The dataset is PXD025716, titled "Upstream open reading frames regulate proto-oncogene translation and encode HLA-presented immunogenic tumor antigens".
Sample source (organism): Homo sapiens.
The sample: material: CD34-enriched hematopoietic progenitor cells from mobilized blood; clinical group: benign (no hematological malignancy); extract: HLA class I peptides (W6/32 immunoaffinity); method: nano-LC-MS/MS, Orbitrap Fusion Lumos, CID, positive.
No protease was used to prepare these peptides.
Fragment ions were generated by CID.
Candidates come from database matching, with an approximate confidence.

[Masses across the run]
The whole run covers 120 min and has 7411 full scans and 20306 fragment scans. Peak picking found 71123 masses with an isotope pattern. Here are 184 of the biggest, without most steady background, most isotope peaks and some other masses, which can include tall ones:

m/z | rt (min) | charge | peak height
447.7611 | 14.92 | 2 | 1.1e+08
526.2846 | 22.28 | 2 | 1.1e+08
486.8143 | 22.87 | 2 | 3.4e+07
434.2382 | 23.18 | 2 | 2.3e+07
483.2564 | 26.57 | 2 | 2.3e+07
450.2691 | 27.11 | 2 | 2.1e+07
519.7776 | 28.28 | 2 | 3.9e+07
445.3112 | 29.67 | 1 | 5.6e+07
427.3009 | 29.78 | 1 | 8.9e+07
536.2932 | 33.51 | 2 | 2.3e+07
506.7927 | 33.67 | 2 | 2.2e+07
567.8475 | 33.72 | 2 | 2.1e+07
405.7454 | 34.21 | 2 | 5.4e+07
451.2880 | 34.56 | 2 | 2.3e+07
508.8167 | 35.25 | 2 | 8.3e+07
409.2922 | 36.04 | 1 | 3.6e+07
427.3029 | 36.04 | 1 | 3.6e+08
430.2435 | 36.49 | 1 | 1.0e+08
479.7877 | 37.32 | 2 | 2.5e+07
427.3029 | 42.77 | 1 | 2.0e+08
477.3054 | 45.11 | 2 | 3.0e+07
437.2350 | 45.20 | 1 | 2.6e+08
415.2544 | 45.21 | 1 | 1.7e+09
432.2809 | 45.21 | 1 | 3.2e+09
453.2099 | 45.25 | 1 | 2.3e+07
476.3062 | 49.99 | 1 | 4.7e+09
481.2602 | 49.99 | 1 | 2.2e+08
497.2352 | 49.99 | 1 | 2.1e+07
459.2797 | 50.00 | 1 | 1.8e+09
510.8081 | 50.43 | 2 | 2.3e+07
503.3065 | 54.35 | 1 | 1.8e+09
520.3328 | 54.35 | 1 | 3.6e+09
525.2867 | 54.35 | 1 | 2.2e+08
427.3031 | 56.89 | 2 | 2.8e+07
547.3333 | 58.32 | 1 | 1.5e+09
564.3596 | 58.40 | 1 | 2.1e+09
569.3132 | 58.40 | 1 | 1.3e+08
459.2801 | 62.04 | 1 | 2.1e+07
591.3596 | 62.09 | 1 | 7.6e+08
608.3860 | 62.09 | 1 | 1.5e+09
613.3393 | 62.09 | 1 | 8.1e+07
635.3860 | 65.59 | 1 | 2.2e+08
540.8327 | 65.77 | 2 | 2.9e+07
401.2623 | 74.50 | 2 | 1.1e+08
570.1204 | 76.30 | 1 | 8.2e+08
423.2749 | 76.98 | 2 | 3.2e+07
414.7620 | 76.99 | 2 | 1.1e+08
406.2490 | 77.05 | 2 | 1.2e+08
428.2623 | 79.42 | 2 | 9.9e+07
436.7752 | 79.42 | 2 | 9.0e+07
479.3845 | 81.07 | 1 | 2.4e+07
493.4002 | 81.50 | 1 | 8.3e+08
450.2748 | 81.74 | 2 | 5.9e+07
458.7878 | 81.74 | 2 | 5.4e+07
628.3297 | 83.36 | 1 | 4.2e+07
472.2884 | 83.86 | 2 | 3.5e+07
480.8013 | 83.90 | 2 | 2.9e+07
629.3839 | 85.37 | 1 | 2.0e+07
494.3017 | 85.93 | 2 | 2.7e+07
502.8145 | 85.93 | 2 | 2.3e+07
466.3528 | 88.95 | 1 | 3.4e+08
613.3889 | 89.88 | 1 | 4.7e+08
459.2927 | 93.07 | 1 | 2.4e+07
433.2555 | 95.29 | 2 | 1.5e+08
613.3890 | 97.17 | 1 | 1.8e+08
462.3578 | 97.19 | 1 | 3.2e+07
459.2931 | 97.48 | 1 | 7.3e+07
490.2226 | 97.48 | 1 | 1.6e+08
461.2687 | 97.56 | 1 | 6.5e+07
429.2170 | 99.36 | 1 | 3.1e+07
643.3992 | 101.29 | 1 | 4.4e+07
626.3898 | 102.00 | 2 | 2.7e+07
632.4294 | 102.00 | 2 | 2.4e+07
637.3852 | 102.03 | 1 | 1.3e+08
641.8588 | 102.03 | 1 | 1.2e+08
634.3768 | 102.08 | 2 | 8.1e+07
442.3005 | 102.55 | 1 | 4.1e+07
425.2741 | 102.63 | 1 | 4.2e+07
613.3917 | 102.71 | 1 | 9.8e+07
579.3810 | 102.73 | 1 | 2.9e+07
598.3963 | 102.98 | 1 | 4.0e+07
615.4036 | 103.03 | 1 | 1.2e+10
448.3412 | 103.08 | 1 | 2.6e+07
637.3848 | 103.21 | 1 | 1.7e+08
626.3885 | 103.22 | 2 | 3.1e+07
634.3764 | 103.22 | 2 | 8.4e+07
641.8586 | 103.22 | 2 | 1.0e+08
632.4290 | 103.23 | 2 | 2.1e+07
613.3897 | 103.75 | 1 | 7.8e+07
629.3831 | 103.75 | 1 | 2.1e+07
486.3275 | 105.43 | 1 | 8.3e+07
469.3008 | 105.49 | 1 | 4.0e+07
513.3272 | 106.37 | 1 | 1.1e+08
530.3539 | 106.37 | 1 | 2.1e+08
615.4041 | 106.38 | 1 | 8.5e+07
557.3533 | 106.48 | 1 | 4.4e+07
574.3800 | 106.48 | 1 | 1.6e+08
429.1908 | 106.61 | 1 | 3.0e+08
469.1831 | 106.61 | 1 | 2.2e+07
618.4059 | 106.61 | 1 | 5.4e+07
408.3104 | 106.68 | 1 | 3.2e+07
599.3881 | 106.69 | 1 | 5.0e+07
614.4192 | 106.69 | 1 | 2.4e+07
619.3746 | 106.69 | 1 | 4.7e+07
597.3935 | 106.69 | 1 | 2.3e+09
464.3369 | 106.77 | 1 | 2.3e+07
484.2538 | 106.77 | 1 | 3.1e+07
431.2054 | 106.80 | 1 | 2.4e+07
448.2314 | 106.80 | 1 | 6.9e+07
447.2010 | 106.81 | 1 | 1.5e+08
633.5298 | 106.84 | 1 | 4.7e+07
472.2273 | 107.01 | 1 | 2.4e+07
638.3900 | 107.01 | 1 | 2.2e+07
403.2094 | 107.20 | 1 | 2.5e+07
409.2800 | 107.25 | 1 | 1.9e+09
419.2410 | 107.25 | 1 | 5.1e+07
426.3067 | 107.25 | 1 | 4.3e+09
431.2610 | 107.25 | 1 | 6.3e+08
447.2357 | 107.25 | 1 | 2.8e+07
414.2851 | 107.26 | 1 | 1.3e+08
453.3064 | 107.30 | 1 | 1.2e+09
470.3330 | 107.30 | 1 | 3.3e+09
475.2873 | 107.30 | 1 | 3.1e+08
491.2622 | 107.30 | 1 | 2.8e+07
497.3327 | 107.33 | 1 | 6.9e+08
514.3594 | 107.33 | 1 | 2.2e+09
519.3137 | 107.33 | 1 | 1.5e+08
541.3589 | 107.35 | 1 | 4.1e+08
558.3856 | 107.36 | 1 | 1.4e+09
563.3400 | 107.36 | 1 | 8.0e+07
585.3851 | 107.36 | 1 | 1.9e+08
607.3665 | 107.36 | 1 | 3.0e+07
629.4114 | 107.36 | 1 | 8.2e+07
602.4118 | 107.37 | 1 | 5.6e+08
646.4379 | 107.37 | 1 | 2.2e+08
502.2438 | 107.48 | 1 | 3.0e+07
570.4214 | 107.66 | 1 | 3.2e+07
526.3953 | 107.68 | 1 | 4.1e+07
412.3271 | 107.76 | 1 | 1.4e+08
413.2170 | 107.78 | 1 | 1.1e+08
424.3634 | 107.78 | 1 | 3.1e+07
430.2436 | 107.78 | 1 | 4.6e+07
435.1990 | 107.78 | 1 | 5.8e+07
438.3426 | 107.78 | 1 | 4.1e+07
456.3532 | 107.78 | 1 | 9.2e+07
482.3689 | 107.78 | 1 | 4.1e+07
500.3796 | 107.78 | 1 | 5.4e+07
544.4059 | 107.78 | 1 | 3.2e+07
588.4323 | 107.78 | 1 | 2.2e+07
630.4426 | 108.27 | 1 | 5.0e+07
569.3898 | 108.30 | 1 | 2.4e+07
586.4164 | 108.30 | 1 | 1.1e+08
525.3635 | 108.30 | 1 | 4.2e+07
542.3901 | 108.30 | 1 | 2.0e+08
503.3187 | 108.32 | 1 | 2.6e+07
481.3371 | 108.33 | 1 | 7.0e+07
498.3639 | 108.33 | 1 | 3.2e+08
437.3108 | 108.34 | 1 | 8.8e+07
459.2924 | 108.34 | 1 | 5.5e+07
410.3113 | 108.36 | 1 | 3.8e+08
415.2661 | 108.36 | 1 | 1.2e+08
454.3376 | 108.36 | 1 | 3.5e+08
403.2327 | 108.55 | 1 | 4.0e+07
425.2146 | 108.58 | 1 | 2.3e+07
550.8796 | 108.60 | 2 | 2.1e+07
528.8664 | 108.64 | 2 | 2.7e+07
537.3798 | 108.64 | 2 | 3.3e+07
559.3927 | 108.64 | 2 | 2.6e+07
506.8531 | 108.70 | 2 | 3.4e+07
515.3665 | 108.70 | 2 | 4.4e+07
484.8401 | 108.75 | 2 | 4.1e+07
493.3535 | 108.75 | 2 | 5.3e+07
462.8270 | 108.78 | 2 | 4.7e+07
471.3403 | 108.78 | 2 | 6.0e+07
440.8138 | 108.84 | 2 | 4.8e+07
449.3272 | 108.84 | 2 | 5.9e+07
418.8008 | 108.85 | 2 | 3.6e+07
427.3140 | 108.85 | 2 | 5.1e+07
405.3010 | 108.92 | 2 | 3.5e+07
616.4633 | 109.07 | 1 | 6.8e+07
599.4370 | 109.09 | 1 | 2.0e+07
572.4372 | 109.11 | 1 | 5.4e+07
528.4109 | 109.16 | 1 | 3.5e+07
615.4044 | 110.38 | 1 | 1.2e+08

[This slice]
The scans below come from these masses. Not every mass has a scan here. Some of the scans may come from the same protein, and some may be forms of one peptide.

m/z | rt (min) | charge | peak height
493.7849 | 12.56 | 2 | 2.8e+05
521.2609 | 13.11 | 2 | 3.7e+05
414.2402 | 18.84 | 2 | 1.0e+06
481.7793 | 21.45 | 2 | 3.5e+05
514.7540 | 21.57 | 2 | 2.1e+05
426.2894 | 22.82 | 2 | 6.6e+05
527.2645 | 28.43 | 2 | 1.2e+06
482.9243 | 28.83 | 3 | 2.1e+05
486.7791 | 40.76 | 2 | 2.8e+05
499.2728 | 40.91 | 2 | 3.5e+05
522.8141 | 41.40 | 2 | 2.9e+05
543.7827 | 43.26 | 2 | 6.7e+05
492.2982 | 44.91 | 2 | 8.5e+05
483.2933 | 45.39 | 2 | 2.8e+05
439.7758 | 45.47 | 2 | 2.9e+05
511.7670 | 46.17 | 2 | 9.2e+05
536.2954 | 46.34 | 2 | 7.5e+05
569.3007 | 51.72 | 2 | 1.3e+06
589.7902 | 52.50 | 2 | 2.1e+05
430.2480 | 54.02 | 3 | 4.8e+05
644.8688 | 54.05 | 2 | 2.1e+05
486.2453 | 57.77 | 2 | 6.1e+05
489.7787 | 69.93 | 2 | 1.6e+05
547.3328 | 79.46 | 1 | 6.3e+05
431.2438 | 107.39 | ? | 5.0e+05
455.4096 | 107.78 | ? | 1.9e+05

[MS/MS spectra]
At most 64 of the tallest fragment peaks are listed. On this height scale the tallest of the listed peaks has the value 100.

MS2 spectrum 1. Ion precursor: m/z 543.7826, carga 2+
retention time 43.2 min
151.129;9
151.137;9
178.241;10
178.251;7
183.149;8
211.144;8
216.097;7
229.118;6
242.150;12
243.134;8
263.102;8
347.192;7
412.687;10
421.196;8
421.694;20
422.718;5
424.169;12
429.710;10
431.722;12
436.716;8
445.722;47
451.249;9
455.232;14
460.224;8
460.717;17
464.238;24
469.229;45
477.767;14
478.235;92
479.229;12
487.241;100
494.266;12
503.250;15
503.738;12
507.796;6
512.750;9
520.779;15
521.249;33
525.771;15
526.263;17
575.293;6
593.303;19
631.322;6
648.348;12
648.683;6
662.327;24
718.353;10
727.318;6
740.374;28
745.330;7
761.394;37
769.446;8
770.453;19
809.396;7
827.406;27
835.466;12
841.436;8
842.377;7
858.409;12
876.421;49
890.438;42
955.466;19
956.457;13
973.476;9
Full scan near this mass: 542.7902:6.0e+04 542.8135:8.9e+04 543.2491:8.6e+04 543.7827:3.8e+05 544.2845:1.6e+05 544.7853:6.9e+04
Best candidate: LPSASHFSQL 99%
Interpreted peaks:
mz,ion
487.241,y9(2+)
478.235,b9(2+)
876.421,y8
469.229,b9-H2O(2+)
740.374,b7
827.406,b8
955.466,b9
593.303,b6
956.457,y9-NH3
494.266,y4
242.150,y2-H2O
858.409,y8-H2O
429.710,y8-H2O(2+)
718.353,y6
973.476,y9
211.144,b2
243.134,y2-NH3
183.149,a2
809.396,b8-H2O
347.192,y3
216.097,int(SQ)
631.322,y5
575.293,b6-H2O

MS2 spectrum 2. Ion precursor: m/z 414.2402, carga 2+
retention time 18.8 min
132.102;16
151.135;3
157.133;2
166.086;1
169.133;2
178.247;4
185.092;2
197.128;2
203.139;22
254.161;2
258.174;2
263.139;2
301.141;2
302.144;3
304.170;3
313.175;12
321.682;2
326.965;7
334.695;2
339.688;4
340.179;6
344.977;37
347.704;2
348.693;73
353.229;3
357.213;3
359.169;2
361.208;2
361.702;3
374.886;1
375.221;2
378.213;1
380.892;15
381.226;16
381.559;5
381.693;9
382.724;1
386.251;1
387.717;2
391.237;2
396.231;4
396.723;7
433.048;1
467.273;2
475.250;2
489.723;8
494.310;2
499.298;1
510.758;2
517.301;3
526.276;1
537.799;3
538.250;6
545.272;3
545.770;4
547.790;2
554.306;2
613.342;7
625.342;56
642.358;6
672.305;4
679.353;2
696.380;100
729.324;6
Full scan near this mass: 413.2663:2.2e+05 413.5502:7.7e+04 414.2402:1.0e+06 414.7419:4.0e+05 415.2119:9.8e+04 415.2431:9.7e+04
Best candidate: RPVNSAAL 98%
Interpreted peaks:
mz,ion
696.380,b7
348.693,b7(2+)
625.342,b6
203.139,y2
132.102,y1
313.175,b6(2+)
340.179,b7-NH3(2+)
339.688,b7-H2O(2+)
304.170,b6-H2O(2+)
353.229,b3
467.273,b4
254.161,b2
554.306,b5
197.128,int(PV)
475.250,y5
169.133,int(PV-CO)
361.208,y4
679.353,b7-NH3

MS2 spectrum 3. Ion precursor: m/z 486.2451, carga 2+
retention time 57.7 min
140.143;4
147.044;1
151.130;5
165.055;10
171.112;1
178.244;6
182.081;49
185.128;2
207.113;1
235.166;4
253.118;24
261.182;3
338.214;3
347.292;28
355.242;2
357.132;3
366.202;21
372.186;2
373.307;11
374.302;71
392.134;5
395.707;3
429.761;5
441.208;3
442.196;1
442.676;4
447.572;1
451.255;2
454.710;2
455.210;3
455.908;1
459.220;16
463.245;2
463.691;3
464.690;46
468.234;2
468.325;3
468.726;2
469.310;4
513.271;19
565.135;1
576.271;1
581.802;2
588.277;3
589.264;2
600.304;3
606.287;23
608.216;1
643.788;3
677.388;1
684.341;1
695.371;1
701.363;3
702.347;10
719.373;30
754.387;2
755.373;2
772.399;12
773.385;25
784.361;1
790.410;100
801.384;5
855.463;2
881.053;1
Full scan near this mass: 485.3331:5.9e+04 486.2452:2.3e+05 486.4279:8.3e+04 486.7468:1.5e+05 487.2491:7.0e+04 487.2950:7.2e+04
Best candidate: AVSNSFLAY 99%
Interpreted peaks:
mz,ion
790.410,b8
182.081,y1
719.373,b7
773.385,b8-NH3
253.118,y2
606.287,b6
366.202,y3
513.271,y4
459.220,b5
772.399,b8-H2O
702.347,b7-NH3
801.384,y7
441.208,b5-H2O
600.304,y5
588.277,b6-H2O
701.363,b7-H2O
589.264,b6-NH3
372.186,b4
185.128,int(LA)
171.112,b2
442.196,b5-NH3

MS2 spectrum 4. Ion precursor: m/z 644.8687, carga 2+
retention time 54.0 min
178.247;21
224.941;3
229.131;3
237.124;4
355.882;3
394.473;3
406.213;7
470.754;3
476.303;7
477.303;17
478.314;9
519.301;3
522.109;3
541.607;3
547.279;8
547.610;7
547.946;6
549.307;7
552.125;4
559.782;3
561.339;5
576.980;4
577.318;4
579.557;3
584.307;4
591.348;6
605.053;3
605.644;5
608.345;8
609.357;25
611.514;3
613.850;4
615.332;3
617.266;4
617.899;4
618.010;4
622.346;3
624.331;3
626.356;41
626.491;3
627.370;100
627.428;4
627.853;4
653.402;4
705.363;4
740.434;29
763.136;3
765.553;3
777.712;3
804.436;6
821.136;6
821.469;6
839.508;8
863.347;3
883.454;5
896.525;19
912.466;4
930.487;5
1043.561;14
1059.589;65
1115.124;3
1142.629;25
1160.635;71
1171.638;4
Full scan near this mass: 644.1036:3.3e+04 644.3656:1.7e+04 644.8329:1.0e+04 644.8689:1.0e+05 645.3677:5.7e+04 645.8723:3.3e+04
Best candidate: KTYGVSFFLVK 99%
Interpreted peaks:
mz,ion
1160.635,y10
1059.589,y9
740.434,y6
1142.629,b10
896.525,y8
1043.561,b9
839.508,y7
549.307,b5
930.487,b8
653.402,y5
912.466,b8-H2O

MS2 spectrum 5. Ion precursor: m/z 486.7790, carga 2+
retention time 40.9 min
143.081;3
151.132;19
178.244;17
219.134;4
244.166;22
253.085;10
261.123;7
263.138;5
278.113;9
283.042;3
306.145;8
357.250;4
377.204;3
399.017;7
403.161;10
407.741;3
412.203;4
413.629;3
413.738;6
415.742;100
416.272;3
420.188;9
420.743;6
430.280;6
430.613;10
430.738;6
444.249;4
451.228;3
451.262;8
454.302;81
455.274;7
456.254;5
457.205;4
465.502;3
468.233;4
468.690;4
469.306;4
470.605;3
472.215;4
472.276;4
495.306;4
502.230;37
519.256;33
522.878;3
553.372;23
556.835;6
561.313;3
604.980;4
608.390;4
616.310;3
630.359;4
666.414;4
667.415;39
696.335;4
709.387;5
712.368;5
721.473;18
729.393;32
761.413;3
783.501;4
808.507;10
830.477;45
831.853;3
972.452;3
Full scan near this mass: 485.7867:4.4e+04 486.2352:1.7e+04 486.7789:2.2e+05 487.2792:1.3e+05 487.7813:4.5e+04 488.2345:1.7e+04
Best candidate: AAYNVPLPK 99%
Interpreted peaks:
mz,ion
415.742,y7(2+)
454.302,y4
830.477,y7
667.415,y6
502.230,b5-NH3
519.256,b5
729.393,b7
553.372,y5
244.166,y2
403.161,b4-NH3
278.113,int(YN)
420.188,b4
451.262,y8(2+)
306.145,b3
712.368,b7-NH3
357.250,y3
143.081,b2
616.310,b6

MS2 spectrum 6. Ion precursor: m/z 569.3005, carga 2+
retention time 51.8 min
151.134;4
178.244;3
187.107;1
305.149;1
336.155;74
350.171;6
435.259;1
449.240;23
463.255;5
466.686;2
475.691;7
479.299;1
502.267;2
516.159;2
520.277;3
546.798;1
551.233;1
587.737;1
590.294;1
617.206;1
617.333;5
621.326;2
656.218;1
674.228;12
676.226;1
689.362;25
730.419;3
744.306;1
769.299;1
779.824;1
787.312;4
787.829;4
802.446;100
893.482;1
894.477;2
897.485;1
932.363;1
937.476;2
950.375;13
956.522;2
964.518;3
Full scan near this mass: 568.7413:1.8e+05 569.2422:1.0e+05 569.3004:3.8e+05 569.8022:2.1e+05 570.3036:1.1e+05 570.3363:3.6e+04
Best candidate: KQFDAVLPGY 90%
Interpreted peaks:
mz,ion
802.446,b7
336.155,y3
689.362,b6
449.240,y4
956.522,b9
590.294,b5

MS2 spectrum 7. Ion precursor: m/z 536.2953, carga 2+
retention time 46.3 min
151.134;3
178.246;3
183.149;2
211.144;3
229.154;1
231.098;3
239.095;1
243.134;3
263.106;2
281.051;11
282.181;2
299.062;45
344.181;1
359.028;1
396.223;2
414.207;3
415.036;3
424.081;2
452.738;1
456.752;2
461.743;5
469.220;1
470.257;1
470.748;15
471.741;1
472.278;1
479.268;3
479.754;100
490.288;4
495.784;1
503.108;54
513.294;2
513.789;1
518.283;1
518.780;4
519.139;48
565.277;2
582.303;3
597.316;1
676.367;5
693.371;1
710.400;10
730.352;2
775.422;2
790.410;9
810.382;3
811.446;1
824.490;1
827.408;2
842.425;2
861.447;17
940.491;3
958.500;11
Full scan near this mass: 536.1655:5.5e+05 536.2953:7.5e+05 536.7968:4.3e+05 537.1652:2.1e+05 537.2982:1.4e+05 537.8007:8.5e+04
Best candidate: IPANWKTEL 99%
Interpreted peaks:
mz,ion
479.754,y8(2+)
861.447,y7
470.748,b8(2+)
958.500,y8
710.400,b6
790.410,y6
676.367,y5
461.743,b8-H2O(2+)
490.288,y4
231.098,int(TE)
582.303,b5
211.144,b2
940.491,b8
243.134,y2-H2O
183.149,a2
396.223,b4
565.277,b5-NH3
282.181,b3
597.316,int(PANWK)
344.181,y3-H2O
472.278,y4-H2O
811.446,b7
469.220,int(PANW)
693.371,b6-NH3

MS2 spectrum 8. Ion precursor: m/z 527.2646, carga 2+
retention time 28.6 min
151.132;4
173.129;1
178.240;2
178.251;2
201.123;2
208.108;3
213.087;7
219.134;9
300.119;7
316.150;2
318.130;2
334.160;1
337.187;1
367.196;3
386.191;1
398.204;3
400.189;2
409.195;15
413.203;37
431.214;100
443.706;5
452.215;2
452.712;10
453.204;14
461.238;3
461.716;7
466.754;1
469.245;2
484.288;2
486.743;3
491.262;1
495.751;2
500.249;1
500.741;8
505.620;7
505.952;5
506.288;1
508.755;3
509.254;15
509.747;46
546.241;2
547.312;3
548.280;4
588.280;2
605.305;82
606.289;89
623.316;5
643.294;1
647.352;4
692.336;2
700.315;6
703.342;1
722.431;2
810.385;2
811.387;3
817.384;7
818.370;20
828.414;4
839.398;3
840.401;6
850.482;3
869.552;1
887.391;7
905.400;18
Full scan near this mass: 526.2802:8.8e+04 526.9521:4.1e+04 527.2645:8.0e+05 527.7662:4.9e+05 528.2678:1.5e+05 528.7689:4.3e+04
Best candidate: QPKGPDPDSL 99%
Interpreted peaks:
mz,ion
431.214,y4
606.289,b6-NH3
605.305,b6-H2O
413.203,y4-H2O
818.370,b8-NH3
905.400,b9-NH3
409.195,b8-H2O(2+)
453.204,b9-NH3(2+)
452.712,b9-H2O(2+)
219.134,y2
461.716,b9(2+)
817.384,b8-H2O
213.087,int(PD)
300.119,int(PDS)
700.315,y7
623.316,b6
828.414,y8
208.108,b2-H2O
811.387,y8-NH3
398.204,int(KGPD)
201.123,y2-H2O
316.150,y3-H2O
546.241,y5
491.262,b5-NH3
703.342,b7-NH3
337.187,b3-NH3
643.294,y6
334.160,y3

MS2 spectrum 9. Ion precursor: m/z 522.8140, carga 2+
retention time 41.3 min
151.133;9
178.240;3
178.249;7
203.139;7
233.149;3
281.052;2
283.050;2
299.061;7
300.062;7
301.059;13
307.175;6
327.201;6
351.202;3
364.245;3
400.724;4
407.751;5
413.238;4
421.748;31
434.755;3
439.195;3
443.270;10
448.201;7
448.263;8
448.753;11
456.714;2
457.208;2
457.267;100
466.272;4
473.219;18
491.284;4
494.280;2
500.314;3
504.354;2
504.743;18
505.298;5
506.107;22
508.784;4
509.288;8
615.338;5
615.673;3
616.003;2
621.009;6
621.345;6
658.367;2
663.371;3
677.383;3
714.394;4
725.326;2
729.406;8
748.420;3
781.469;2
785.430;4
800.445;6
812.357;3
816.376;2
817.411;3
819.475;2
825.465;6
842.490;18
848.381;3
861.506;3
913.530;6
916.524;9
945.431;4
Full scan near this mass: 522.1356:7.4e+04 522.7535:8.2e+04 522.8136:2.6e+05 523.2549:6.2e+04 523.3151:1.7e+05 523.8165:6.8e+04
Best candidate: KPREFALAL 99%
Interpreted peaks:
mz,ion
457.267,b8(2+)
421.748,b7(2+)
842.490,b7
448.753,b8-NH3(2+)
916.524,y8
448.263,b8-H2O(2+)
729.406,b6
203.139,y2
825.465,b7-NH3
913.530,b8
413.238,b7-NH3(2+)
714.394,int(PREFAL)
364.245,b3-H2O
663.371,y6
658.367,b5
819.475,y7
Probably co-isolated: VPDEHFSTL, charge 2, m/z 522.75; its peaks: y2 233.149, b6 725.326, b7 812.357, y7 848.381, y8 945.431

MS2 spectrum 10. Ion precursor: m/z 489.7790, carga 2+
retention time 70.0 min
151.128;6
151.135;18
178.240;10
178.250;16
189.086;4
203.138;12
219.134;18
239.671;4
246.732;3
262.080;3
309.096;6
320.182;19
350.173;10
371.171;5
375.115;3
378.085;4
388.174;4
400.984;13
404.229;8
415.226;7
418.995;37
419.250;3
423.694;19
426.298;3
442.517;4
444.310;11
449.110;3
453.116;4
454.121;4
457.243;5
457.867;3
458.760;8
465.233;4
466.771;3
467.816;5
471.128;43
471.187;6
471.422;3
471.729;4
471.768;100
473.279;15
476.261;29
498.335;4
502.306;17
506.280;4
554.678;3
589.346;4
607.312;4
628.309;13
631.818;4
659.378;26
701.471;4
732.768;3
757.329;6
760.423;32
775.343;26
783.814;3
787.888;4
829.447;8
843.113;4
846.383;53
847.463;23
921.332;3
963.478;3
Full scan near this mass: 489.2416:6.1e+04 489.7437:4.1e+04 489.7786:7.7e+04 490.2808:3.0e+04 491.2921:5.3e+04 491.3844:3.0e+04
Best candidate: LPYVSVTSL 99%
Interpreted peaks:
mz,ion
760.423,b7
659.378,b6
847.463,b8
320.182,y3
219.134,y2
473.279,b4
829.447,b8-H2O
506.280,y5
419.250,y4
Probably co-isolated: SPWSGLM[+15.9949]AL, charge 2, m/z 489.24; its peaks: y2 203.138, y3 350.173, b3 371.171, y6 607.312, b6 628.309, b7 775.343, b8 846.383

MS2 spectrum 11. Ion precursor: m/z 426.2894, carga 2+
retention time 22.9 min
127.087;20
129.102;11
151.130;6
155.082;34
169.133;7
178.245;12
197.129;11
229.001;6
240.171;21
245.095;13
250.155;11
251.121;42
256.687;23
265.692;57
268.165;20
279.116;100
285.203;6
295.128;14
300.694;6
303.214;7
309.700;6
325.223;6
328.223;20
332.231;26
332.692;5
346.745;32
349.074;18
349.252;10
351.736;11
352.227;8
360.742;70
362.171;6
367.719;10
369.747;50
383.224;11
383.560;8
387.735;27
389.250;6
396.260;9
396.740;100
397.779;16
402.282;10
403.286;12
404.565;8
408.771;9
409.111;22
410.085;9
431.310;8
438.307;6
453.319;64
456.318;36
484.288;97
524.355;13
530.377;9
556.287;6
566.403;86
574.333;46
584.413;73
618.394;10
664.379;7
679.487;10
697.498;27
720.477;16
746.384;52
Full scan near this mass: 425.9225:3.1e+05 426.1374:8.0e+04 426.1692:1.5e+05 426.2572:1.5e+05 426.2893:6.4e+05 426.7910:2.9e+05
Best candidate: GPIKKPVL 99%
Interpreted peaks:
mz,ion
584.413,y5
360.742,b7(2+)
453.319,int(KKPV)
456.318,y4
155.082,b2
697.498,y6
240.171,a3
328.223,y3
268.165,b3
127.087,a2
720.477,b7
397.779,y7(2+)
524.355,b5
250.155,b3-H2O
351.736,b7-H2O(2+)
349.252,y6(2+)
396.260,b4
352.227,b7-NH3(2+)
438.307,y4-H2O
325.223,int(KPV)
Probably co-isolated: RVLDFDVKRK, charge 3, m/z 425.92; its peaks: y2 303.214, y3 431.310, b4 484.288, y4 530.377, b6 746.384

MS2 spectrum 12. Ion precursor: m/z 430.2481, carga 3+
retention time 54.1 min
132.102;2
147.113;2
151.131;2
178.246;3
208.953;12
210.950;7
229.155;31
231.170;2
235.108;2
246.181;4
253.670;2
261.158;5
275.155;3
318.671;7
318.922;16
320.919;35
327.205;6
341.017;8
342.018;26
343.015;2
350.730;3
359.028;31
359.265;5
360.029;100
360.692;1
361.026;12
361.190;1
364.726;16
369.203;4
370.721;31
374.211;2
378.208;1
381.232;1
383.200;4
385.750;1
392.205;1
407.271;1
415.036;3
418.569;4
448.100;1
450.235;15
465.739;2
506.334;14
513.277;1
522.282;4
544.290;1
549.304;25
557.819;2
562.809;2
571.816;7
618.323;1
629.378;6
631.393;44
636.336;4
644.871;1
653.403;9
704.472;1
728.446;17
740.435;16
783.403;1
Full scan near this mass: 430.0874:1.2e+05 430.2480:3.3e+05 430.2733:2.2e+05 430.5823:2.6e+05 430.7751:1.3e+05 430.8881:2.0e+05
The same neutral mass as scan 4, in a different charge state and at about the same time. Shared peaks include scan 4's b5, y5 and y6.
Best candidate: KTYGVSFFLVK 99%
Interpreted peaks:
mz,ion
370.721,y6(2+)
229.155,y2-NH3
549.304,b5
740.435,y6
450.235,b4
506.334,y4
653.403,y5
318.671,b6(2+)
571.816,b10(2+)
327.205,y5(2+)
359.265,y3
383.200,b7-H2O(2+)
522.282,b9(2+)
246.181,y2
636.336,b6
275.155,b5(2+)
147.113,y1
465.739,b8(2+)
562.809,b10-H2O(2+)
253.670,y4(2+)
513.277,b9-H2O(2+)
392.205,b7(2+)
644.871,precursor(2+)
618.323,b6-H2O
783.403,b7

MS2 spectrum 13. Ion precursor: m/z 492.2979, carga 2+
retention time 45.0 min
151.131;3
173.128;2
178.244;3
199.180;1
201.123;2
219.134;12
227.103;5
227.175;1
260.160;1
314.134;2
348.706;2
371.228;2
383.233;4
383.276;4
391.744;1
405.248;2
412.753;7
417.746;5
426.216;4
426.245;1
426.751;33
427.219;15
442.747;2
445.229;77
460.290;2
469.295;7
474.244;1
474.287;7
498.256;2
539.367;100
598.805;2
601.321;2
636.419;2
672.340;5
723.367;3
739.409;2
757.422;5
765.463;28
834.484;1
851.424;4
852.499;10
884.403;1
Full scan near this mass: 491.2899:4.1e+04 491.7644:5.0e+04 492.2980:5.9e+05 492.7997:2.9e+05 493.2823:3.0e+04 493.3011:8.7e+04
Best candidate: LIRGVPESL 99%
Interpreted peaks:
mz,ion
539.367,b5
445.229,y4
426.751,b8(2+)
765.463,b7
427.219,y4-H2O
219.134,y2
852.499,b8
227.103,int(PE)
757.422,y7
417.746,b8-H2O(2+)
383.276,b3
383.233,b7(2+)
314.134,int(PES)
636.419,b6
739.409,y7-H2O
201.123,y2-H2O
601.321,y6
834.484,b8-H2O
227.175,b2
199.180,a2

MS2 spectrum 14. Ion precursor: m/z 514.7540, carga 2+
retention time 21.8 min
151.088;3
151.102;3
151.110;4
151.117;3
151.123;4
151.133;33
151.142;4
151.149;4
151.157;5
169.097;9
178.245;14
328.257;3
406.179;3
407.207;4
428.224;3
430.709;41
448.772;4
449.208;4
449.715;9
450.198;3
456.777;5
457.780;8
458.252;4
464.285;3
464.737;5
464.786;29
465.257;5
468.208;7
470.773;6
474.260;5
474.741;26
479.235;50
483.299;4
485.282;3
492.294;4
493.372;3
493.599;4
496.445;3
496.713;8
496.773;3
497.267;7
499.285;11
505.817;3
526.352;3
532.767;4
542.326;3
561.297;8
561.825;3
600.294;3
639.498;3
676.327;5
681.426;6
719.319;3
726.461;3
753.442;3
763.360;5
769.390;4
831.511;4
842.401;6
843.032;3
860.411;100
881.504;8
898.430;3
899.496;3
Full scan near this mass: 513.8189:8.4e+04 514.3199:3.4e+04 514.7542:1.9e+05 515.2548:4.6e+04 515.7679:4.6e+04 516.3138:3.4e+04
Best candidate: APPSDGRESL 99%
Interpreted peaks:
mz,ion
860.411,y8
479.235,y9(2+)
430.709,y8(2+)
169.097,b2
561.297,y5
468.208,b5
842.401,y8-H2O
763.360,y7
676.327,y6
449.208,b9(2+)
450.198,b5-H2O
151.088,b2-H2O

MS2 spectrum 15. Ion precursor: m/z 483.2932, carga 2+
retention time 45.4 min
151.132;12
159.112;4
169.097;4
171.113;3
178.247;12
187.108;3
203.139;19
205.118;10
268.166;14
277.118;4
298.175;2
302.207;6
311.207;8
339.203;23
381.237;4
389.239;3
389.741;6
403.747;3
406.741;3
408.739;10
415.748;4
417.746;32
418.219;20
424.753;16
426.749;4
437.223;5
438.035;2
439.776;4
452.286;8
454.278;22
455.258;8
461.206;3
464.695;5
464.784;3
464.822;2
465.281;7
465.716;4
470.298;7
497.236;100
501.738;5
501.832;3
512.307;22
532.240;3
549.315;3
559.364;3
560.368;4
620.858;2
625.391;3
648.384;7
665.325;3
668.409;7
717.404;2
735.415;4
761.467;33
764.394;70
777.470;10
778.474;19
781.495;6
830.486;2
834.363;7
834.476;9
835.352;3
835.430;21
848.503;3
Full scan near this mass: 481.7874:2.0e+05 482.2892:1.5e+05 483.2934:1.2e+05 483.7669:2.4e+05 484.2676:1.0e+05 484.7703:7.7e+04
Best candidate: SPLRPPSVL 99%
Interpreted peaks:
mz,ion
417.746,b8(2+)
454.278,b4
512.307,y5
408.739,b8-H2O(2+)
834.476,b8
668.409,y6
648.384,b6
781.495,y7
439.776,y8(2+)
735.415,b7
717.404,b7-H2O
298.175,b3

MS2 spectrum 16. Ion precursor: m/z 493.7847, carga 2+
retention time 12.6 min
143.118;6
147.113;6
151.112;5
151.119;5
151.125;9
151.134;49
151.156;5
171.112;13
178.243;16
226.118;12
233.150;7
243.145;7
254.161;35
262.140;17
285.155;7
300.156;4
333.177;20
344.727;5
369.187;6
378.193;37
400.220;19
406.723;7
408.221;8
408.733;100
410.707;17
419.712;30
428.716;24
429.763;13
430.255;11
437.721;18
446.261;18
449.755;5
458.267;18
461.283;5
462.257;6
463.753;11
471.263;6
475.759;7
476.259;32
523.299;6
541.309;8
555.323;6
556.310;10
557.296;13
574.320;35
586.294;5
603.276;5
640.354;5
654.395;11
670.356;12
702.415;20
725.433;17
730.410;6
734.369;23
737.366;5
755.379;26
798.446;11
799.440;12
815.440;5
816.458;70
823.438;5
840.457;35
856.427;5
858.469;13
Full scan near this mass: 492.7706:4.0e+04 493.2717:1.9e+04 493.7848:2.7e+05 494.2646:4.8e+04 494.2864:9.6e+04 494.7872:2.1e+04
Best candidate: AVNKQLADK 99%
Interpreted peaks:
mz,ion
408.733,y7(2+)
816.458,y7
840.457,b8
574.320,y5
333.177,y3
702.415,y6
400.220,y7-NH3(2+)
446.261,y4
458.267,y8(2+)
262.140,y2
725.433,b7
557.296,y5-NH3
171.112,b2
798.446,y7-H2O
654.395,b6
556.310,y5-H2O
541.309,b5
285.155,b3
243.145,int(NK)
147.113,y1
143.118,a2
523.299,b5-H2O
823.438,b8-NH3
449.755,y8-NH3(2+)
300.156,int(LAD)
Probably co-isolated: RPKGGSGDTL, charge 2, m/z 494.26; its peaks: y2 233.150, b2 254.161, b7 640.354, y8 734.369, b8 755.379, b9 856.427

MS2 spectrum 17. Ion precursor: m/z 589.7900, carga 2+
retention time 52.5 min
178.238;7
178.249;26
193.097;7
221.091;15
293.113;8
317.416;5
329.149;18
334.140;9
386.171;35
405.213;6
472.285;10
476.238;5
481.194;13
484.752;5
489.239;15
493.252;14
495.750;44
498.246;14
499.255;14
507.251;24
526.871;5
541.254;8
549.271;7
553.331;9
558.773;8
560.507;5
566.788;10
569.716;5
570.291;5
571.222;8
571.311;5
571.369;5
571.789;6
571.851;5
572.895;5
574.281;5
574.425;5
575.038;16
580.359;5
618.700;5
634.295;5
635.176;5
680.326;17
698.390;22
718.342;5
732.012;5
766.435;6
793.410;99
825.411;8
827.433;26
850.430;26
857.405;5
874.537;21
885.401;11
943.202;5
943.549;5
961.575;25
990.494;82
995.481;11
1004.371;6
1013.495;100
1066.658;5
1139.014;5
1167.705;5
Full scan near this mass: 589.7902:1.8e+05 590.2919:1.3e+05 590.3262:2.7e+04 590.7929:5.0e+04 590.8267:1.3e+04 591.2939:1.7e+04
Best candidate: STYEKALGYF 99%
Interpreted peaks:
mz,ion
1013.495,b9
793.410,b7
990.494,y8
495.750,y8(2+)
386.171,y3
850.430,b8
827.433,y7
507.251,b9(2+)
698.390,y6
329.149,y2
680.326,b6
221.091,int(GY)
499.255,y4
498.246,b9-H2O(2+)
481.194,b4
995.481,b9-H2O
334.140,b3-H2O
293.113,int(YE)
193.097,int(GY-CO)
405.213,y7-H2O(2+)
570.291,y5

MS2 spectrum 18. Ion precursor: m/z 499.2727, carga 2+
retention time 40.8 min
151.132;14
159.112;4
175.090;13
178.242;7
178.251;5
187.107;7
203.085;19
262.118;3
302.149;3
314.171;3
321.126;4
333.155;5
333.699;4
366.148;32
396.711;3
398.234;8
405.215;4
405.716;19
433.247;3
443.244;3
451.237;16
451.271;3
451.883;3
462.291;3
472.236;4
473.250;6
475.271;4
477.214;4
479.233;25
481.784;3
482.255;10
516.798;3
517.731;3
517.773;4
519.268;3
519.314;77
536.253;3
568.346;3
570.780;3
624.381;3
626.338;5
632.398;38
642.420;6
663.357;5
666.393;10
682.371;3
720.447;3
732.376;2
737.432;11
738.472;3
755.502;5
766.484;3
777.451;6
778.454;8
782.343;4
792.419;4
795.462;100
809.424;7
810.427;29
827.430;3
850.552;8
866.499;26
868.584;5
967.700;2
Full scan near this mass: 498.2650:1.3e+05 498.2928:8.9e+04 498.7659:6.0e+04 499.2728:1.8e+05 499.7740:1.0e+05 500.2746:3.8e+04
Best candidate: MAYLGTITK 99%
Interpreted peaks:
mz,ion
795.462,y7
519.314,y5
632.398,y6
366.148,b3
866.499,y8
479.233,b4
203.085,b2
451.237,a4
175.090,a2
398.234,y7(2+)
777.451,y7-H2O
405.215,int(AYLG)
462.291,y4
536.253,b5
732.376,b7-H2O

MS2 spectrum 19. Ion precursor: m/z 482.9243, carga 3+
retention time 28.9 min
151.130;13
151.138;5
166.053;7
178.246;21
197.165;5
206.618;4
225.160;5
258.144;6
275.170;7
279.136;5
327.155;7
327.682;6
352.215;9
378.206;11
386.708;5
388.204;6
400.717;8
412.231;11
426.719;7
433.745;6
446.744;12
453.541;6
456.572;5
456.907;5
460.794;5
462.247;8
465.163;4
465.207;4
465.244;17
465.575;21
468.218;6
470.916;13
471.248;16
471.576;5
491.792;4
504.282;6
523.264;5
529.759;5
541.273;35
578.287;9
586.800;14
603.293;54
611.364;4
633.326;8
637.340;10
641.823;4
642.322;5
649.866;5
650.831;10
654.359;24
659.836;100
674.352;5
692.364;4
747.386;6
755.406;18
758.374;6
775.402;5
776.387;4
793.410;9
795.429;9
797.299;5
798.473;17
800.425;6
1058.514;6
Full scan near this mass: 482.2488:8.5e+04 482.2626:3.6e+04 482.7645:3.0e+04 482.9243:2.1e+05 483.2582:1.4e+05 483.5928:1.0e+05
Best candidate: KLFDSTTLEHQK 99%
Interpreted peaks:
mz,ion
659.836,y11(2+)
603.293,y10(2+)
541.273,y4
654.359,y5
755.406,y6
586.800,b10(2+)
412.231,y3
378.206,y6(2+)
650.831,b11(2+)
578.287,b10-NH3(2+)
793.410,b7
275.170,y2
388.204,b7-H2O(2+)
327.682,y5(2+)
504.282,b4
258.144,y2-NH3
1058.514,y9
642.322,b11-NH3(2+)
775.402,b7-H2O
674.352,b6-H2O
529.759,y9(2+)
523.264,y4-H2O
225.160,b2-NH3
206.618,y3(2+)
641.823,b11-H2O(2+)
776.387,b7-NH3
692.364,b6

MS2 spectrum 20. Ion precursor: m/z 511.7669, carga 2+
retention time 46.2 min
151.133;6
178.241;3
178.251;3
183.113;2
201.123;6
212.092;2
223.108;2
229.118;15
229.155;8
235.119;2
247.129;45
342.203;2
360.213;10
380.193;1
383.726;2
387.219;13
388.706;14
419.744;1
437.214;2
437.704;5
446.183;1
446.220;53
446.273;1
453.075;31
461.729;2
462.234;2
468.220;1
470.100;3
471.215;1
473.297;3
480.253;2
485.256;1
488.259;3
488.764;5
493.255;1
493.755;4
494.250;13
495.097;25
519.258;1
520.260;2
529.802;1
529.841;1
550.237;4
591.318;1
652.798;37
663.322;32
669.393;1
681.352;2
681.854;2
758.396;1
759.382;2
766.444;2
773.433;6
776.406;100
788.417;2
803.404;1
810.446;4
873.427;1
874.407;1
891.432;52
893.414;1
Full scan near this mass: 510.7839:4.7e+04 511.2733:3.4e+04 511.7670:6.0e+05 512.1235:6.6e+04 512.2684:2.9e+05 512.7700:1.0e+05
Best candidate: HPNSNLLDL 99%
Interpreted peaks:
mz,ion
776.406,b7
446.220,b8(2+)
891.432,b8
247.129,y2
663.322,b6
229.118,y2-H2O
388.706,b7(2+)
360.213,y3
437.704,b8-NH3(2+)
550.237,b5
473.297,y4
235.119,b2
342.203,y3-H2O
437.214,b8-H2O(2+)
788.417,y7
759.382,b7-NH3
873.427,b8-H2O
758.396,b7-H2O
874.407,b8-NH3
380.193,b7-NH3(2+)

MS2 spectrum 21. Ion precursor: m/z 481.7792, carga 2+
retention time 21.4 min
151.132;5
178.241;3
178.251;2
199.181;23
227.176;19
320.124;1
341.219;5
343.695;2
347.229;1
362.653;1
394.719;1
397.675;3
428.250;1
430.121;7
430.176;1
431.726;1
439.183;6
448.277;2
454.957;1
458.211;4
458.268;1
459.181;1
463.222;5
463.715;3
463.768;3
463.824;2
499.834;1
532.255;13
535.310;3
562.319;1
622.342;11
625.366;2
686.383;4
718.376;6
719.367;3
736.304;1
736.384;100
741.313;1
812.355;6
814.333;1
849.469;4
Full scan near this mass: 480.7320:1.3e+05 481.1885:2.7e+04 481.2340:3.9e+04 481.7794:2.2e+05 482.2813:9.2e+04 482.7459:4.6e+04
Best candidate: IINSSTSIK 99%
Interpreted peaks:
mz,ion
736.384,y7
199.181,a2
227.176,b2
622.342,y6
718.376,y7-H2O
341.219,b3
849.469,y8
535.310,y5
448.277,y4
428.250,b4
347.229,y3

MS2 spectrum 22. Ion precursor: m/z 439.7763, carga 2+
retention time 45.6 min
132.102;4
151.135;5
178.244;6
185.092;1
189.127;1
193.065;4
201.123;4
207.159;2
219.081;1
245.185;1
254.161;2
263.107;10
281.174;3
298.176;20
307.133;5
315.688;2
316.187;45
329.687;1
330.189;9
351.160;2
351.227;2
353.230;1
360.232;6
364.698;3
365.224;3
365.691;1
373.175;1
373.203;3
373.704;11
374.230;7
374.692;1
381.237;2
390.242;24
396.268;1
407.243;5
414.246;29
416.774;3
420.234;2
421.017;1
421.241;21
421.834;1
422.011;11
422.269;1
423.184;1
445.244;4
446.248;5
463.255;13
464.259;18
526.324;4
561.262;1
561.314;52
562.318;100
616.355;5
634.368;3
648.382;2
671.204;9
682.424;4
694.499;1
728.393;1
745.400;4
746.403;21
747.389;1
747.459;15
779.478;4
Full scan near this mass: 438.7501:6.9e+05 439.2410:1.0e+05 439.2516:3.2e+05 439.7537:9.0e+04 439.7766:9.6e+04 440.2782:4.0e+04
Best candidate: VPRPPSLL 90%
Interpreted peaks:
mz,ion
390.242,y7(2+)
374.230,b7(2+)
616.355,b6-H2O
779.478,y7
132.102,y1
526.324,y5
682.424,y6
365.224,b7-H2O(2+)
634.368,b6
381.237,y7-H2O(2+)
353.230,b3
245.185,y2

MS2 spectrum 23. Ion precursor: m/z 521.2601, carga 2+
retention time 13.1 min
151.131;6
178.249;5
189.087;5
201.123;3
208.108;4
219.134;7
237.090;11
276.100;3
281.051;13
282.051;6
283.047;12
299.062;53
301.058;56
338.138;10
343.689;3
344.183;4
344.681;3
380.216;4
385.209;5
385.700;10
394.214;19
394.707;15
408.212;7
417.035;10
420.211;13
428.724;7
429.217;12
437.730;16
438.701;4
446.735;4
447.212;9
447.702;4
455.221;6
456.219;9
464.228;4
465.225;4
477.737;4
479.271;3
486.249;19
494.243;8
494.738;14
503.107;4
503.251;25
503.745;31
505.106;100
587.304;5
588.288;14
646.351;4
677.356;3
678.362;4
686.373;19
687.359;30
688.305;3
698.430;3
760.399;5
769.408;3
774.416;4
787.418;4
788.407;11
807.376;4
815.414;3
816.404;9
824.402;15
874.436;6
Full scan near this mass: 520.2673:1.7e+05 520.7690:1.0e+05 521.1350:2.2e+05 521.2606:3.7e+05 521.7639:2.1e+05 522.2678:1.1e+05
Best candidate: QPKGGHVTSM 99%
Interpreted peaks:
mz,ion
687.359,b7-NH3
686.373,b7-H2O
437.730,b9-H2O(2+)
394.707,b8-NH3(2+)
588.288,b6-NH3
788.407,b8-NH3
237.090,y2
338.138,y3
816.404,y8
587.304,b6-H2O
446.735,b9(2+)
208.108,b2-H2O
344.183,b7-NH3(2+)
787.418,b8-H2O
343.689,b7-H2O(2+)
688.305,y7
Probably co-isolated: APNNGQNKSL, charge 2, m/z 521.77; its peaks: y2 219.134, y6 646.351, y7 760.399, b8 824.402, y8 874.436

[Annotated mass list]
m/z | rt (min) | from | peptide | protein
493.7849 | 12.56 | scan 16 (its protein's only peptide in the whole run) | AVNKQLADK | CIAO2B (rests on one peptide)
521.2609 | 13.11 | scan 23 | QPKGGHVTSM | KMT2D
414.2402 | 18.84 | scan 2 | RPVNSAAL | EIF3I
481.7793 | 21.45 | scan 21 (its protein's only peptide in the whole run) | IINSSTSIK | SETDB2 (rests on one peptide)
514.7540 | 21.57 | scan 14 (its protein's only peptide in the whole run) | APPSDGRESL | KHNYN (rests on one peptide)
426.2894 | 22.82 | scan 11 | GPIKKPVL | PRRC2C (or a close relative)
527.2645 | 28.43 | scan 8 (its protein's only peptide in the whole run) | QPKGPDPDSL | LRCH3 (rests on one peptide)
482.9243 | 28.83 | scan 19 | KLFDSTTLEHQK | EIF3I
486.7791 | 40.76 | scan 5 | AAYNVPLPK | IMMT
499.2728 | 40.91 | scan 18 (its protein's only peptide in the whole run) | MAYLGTITK | COPS6 (rests on one peptide)
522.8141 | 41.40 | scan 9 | KPREFALAL | BPTF
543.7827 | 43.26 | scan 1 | LPSASHFSQL | PRRC2C
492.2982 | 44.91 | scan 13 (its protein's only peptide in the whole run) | LIRGVPESL | DDAH2 (rests on one peptide)
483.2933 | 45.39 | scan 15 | SPLRPPSVL | KMT2D
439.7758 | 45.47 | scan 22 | VPRPPSLL | DIP2A
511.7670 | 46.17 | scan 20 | HPNSNLLDL | AP2B1
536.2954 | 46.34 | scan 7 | IPANWKTEL | ARID4B
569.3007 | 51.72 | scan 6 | KQFDAVLPGY | KMT2D
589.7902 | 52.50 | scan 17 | STYEKALGYF | RMDN1
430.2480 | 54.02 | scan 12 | KTYGVSFFLVK | TLN1
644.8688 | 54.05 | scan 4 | KTYGVSFFLVK | TLN1
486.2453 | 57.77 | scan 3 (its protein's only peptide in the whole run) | AVSNSFLAY | EDC4 (rests on one peptide)
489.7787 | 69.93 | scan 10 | LPYVSVTSL | SNX17
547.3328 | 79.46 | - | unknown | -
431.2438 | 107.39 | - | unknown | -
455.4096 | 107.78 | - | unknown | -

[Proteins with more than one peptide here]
- Scans 1 and 11: 2 peptides of Protein PRRC2C (PRRC2C, Q9Y520). These scans cover residues 1014-1021 and 2352-2361 of its 2896 residues. 1 of the peptides could also come from a close relative.
- Scans 2 and 19: 2 peptides of Eukaryotic translation initiation factor 3 subunit I (EIF3I, Q13347). These scans cover residues 213-224 and 230-237 of its 325 residues.
- Scans 6, 15 and 23: 3 peptides of Histone-lysine N-methyltransferase 2D (KMT2D, O14686). These scans cover residues 395-404, 2608-2616 and 4858-4867 of its 5537 residues.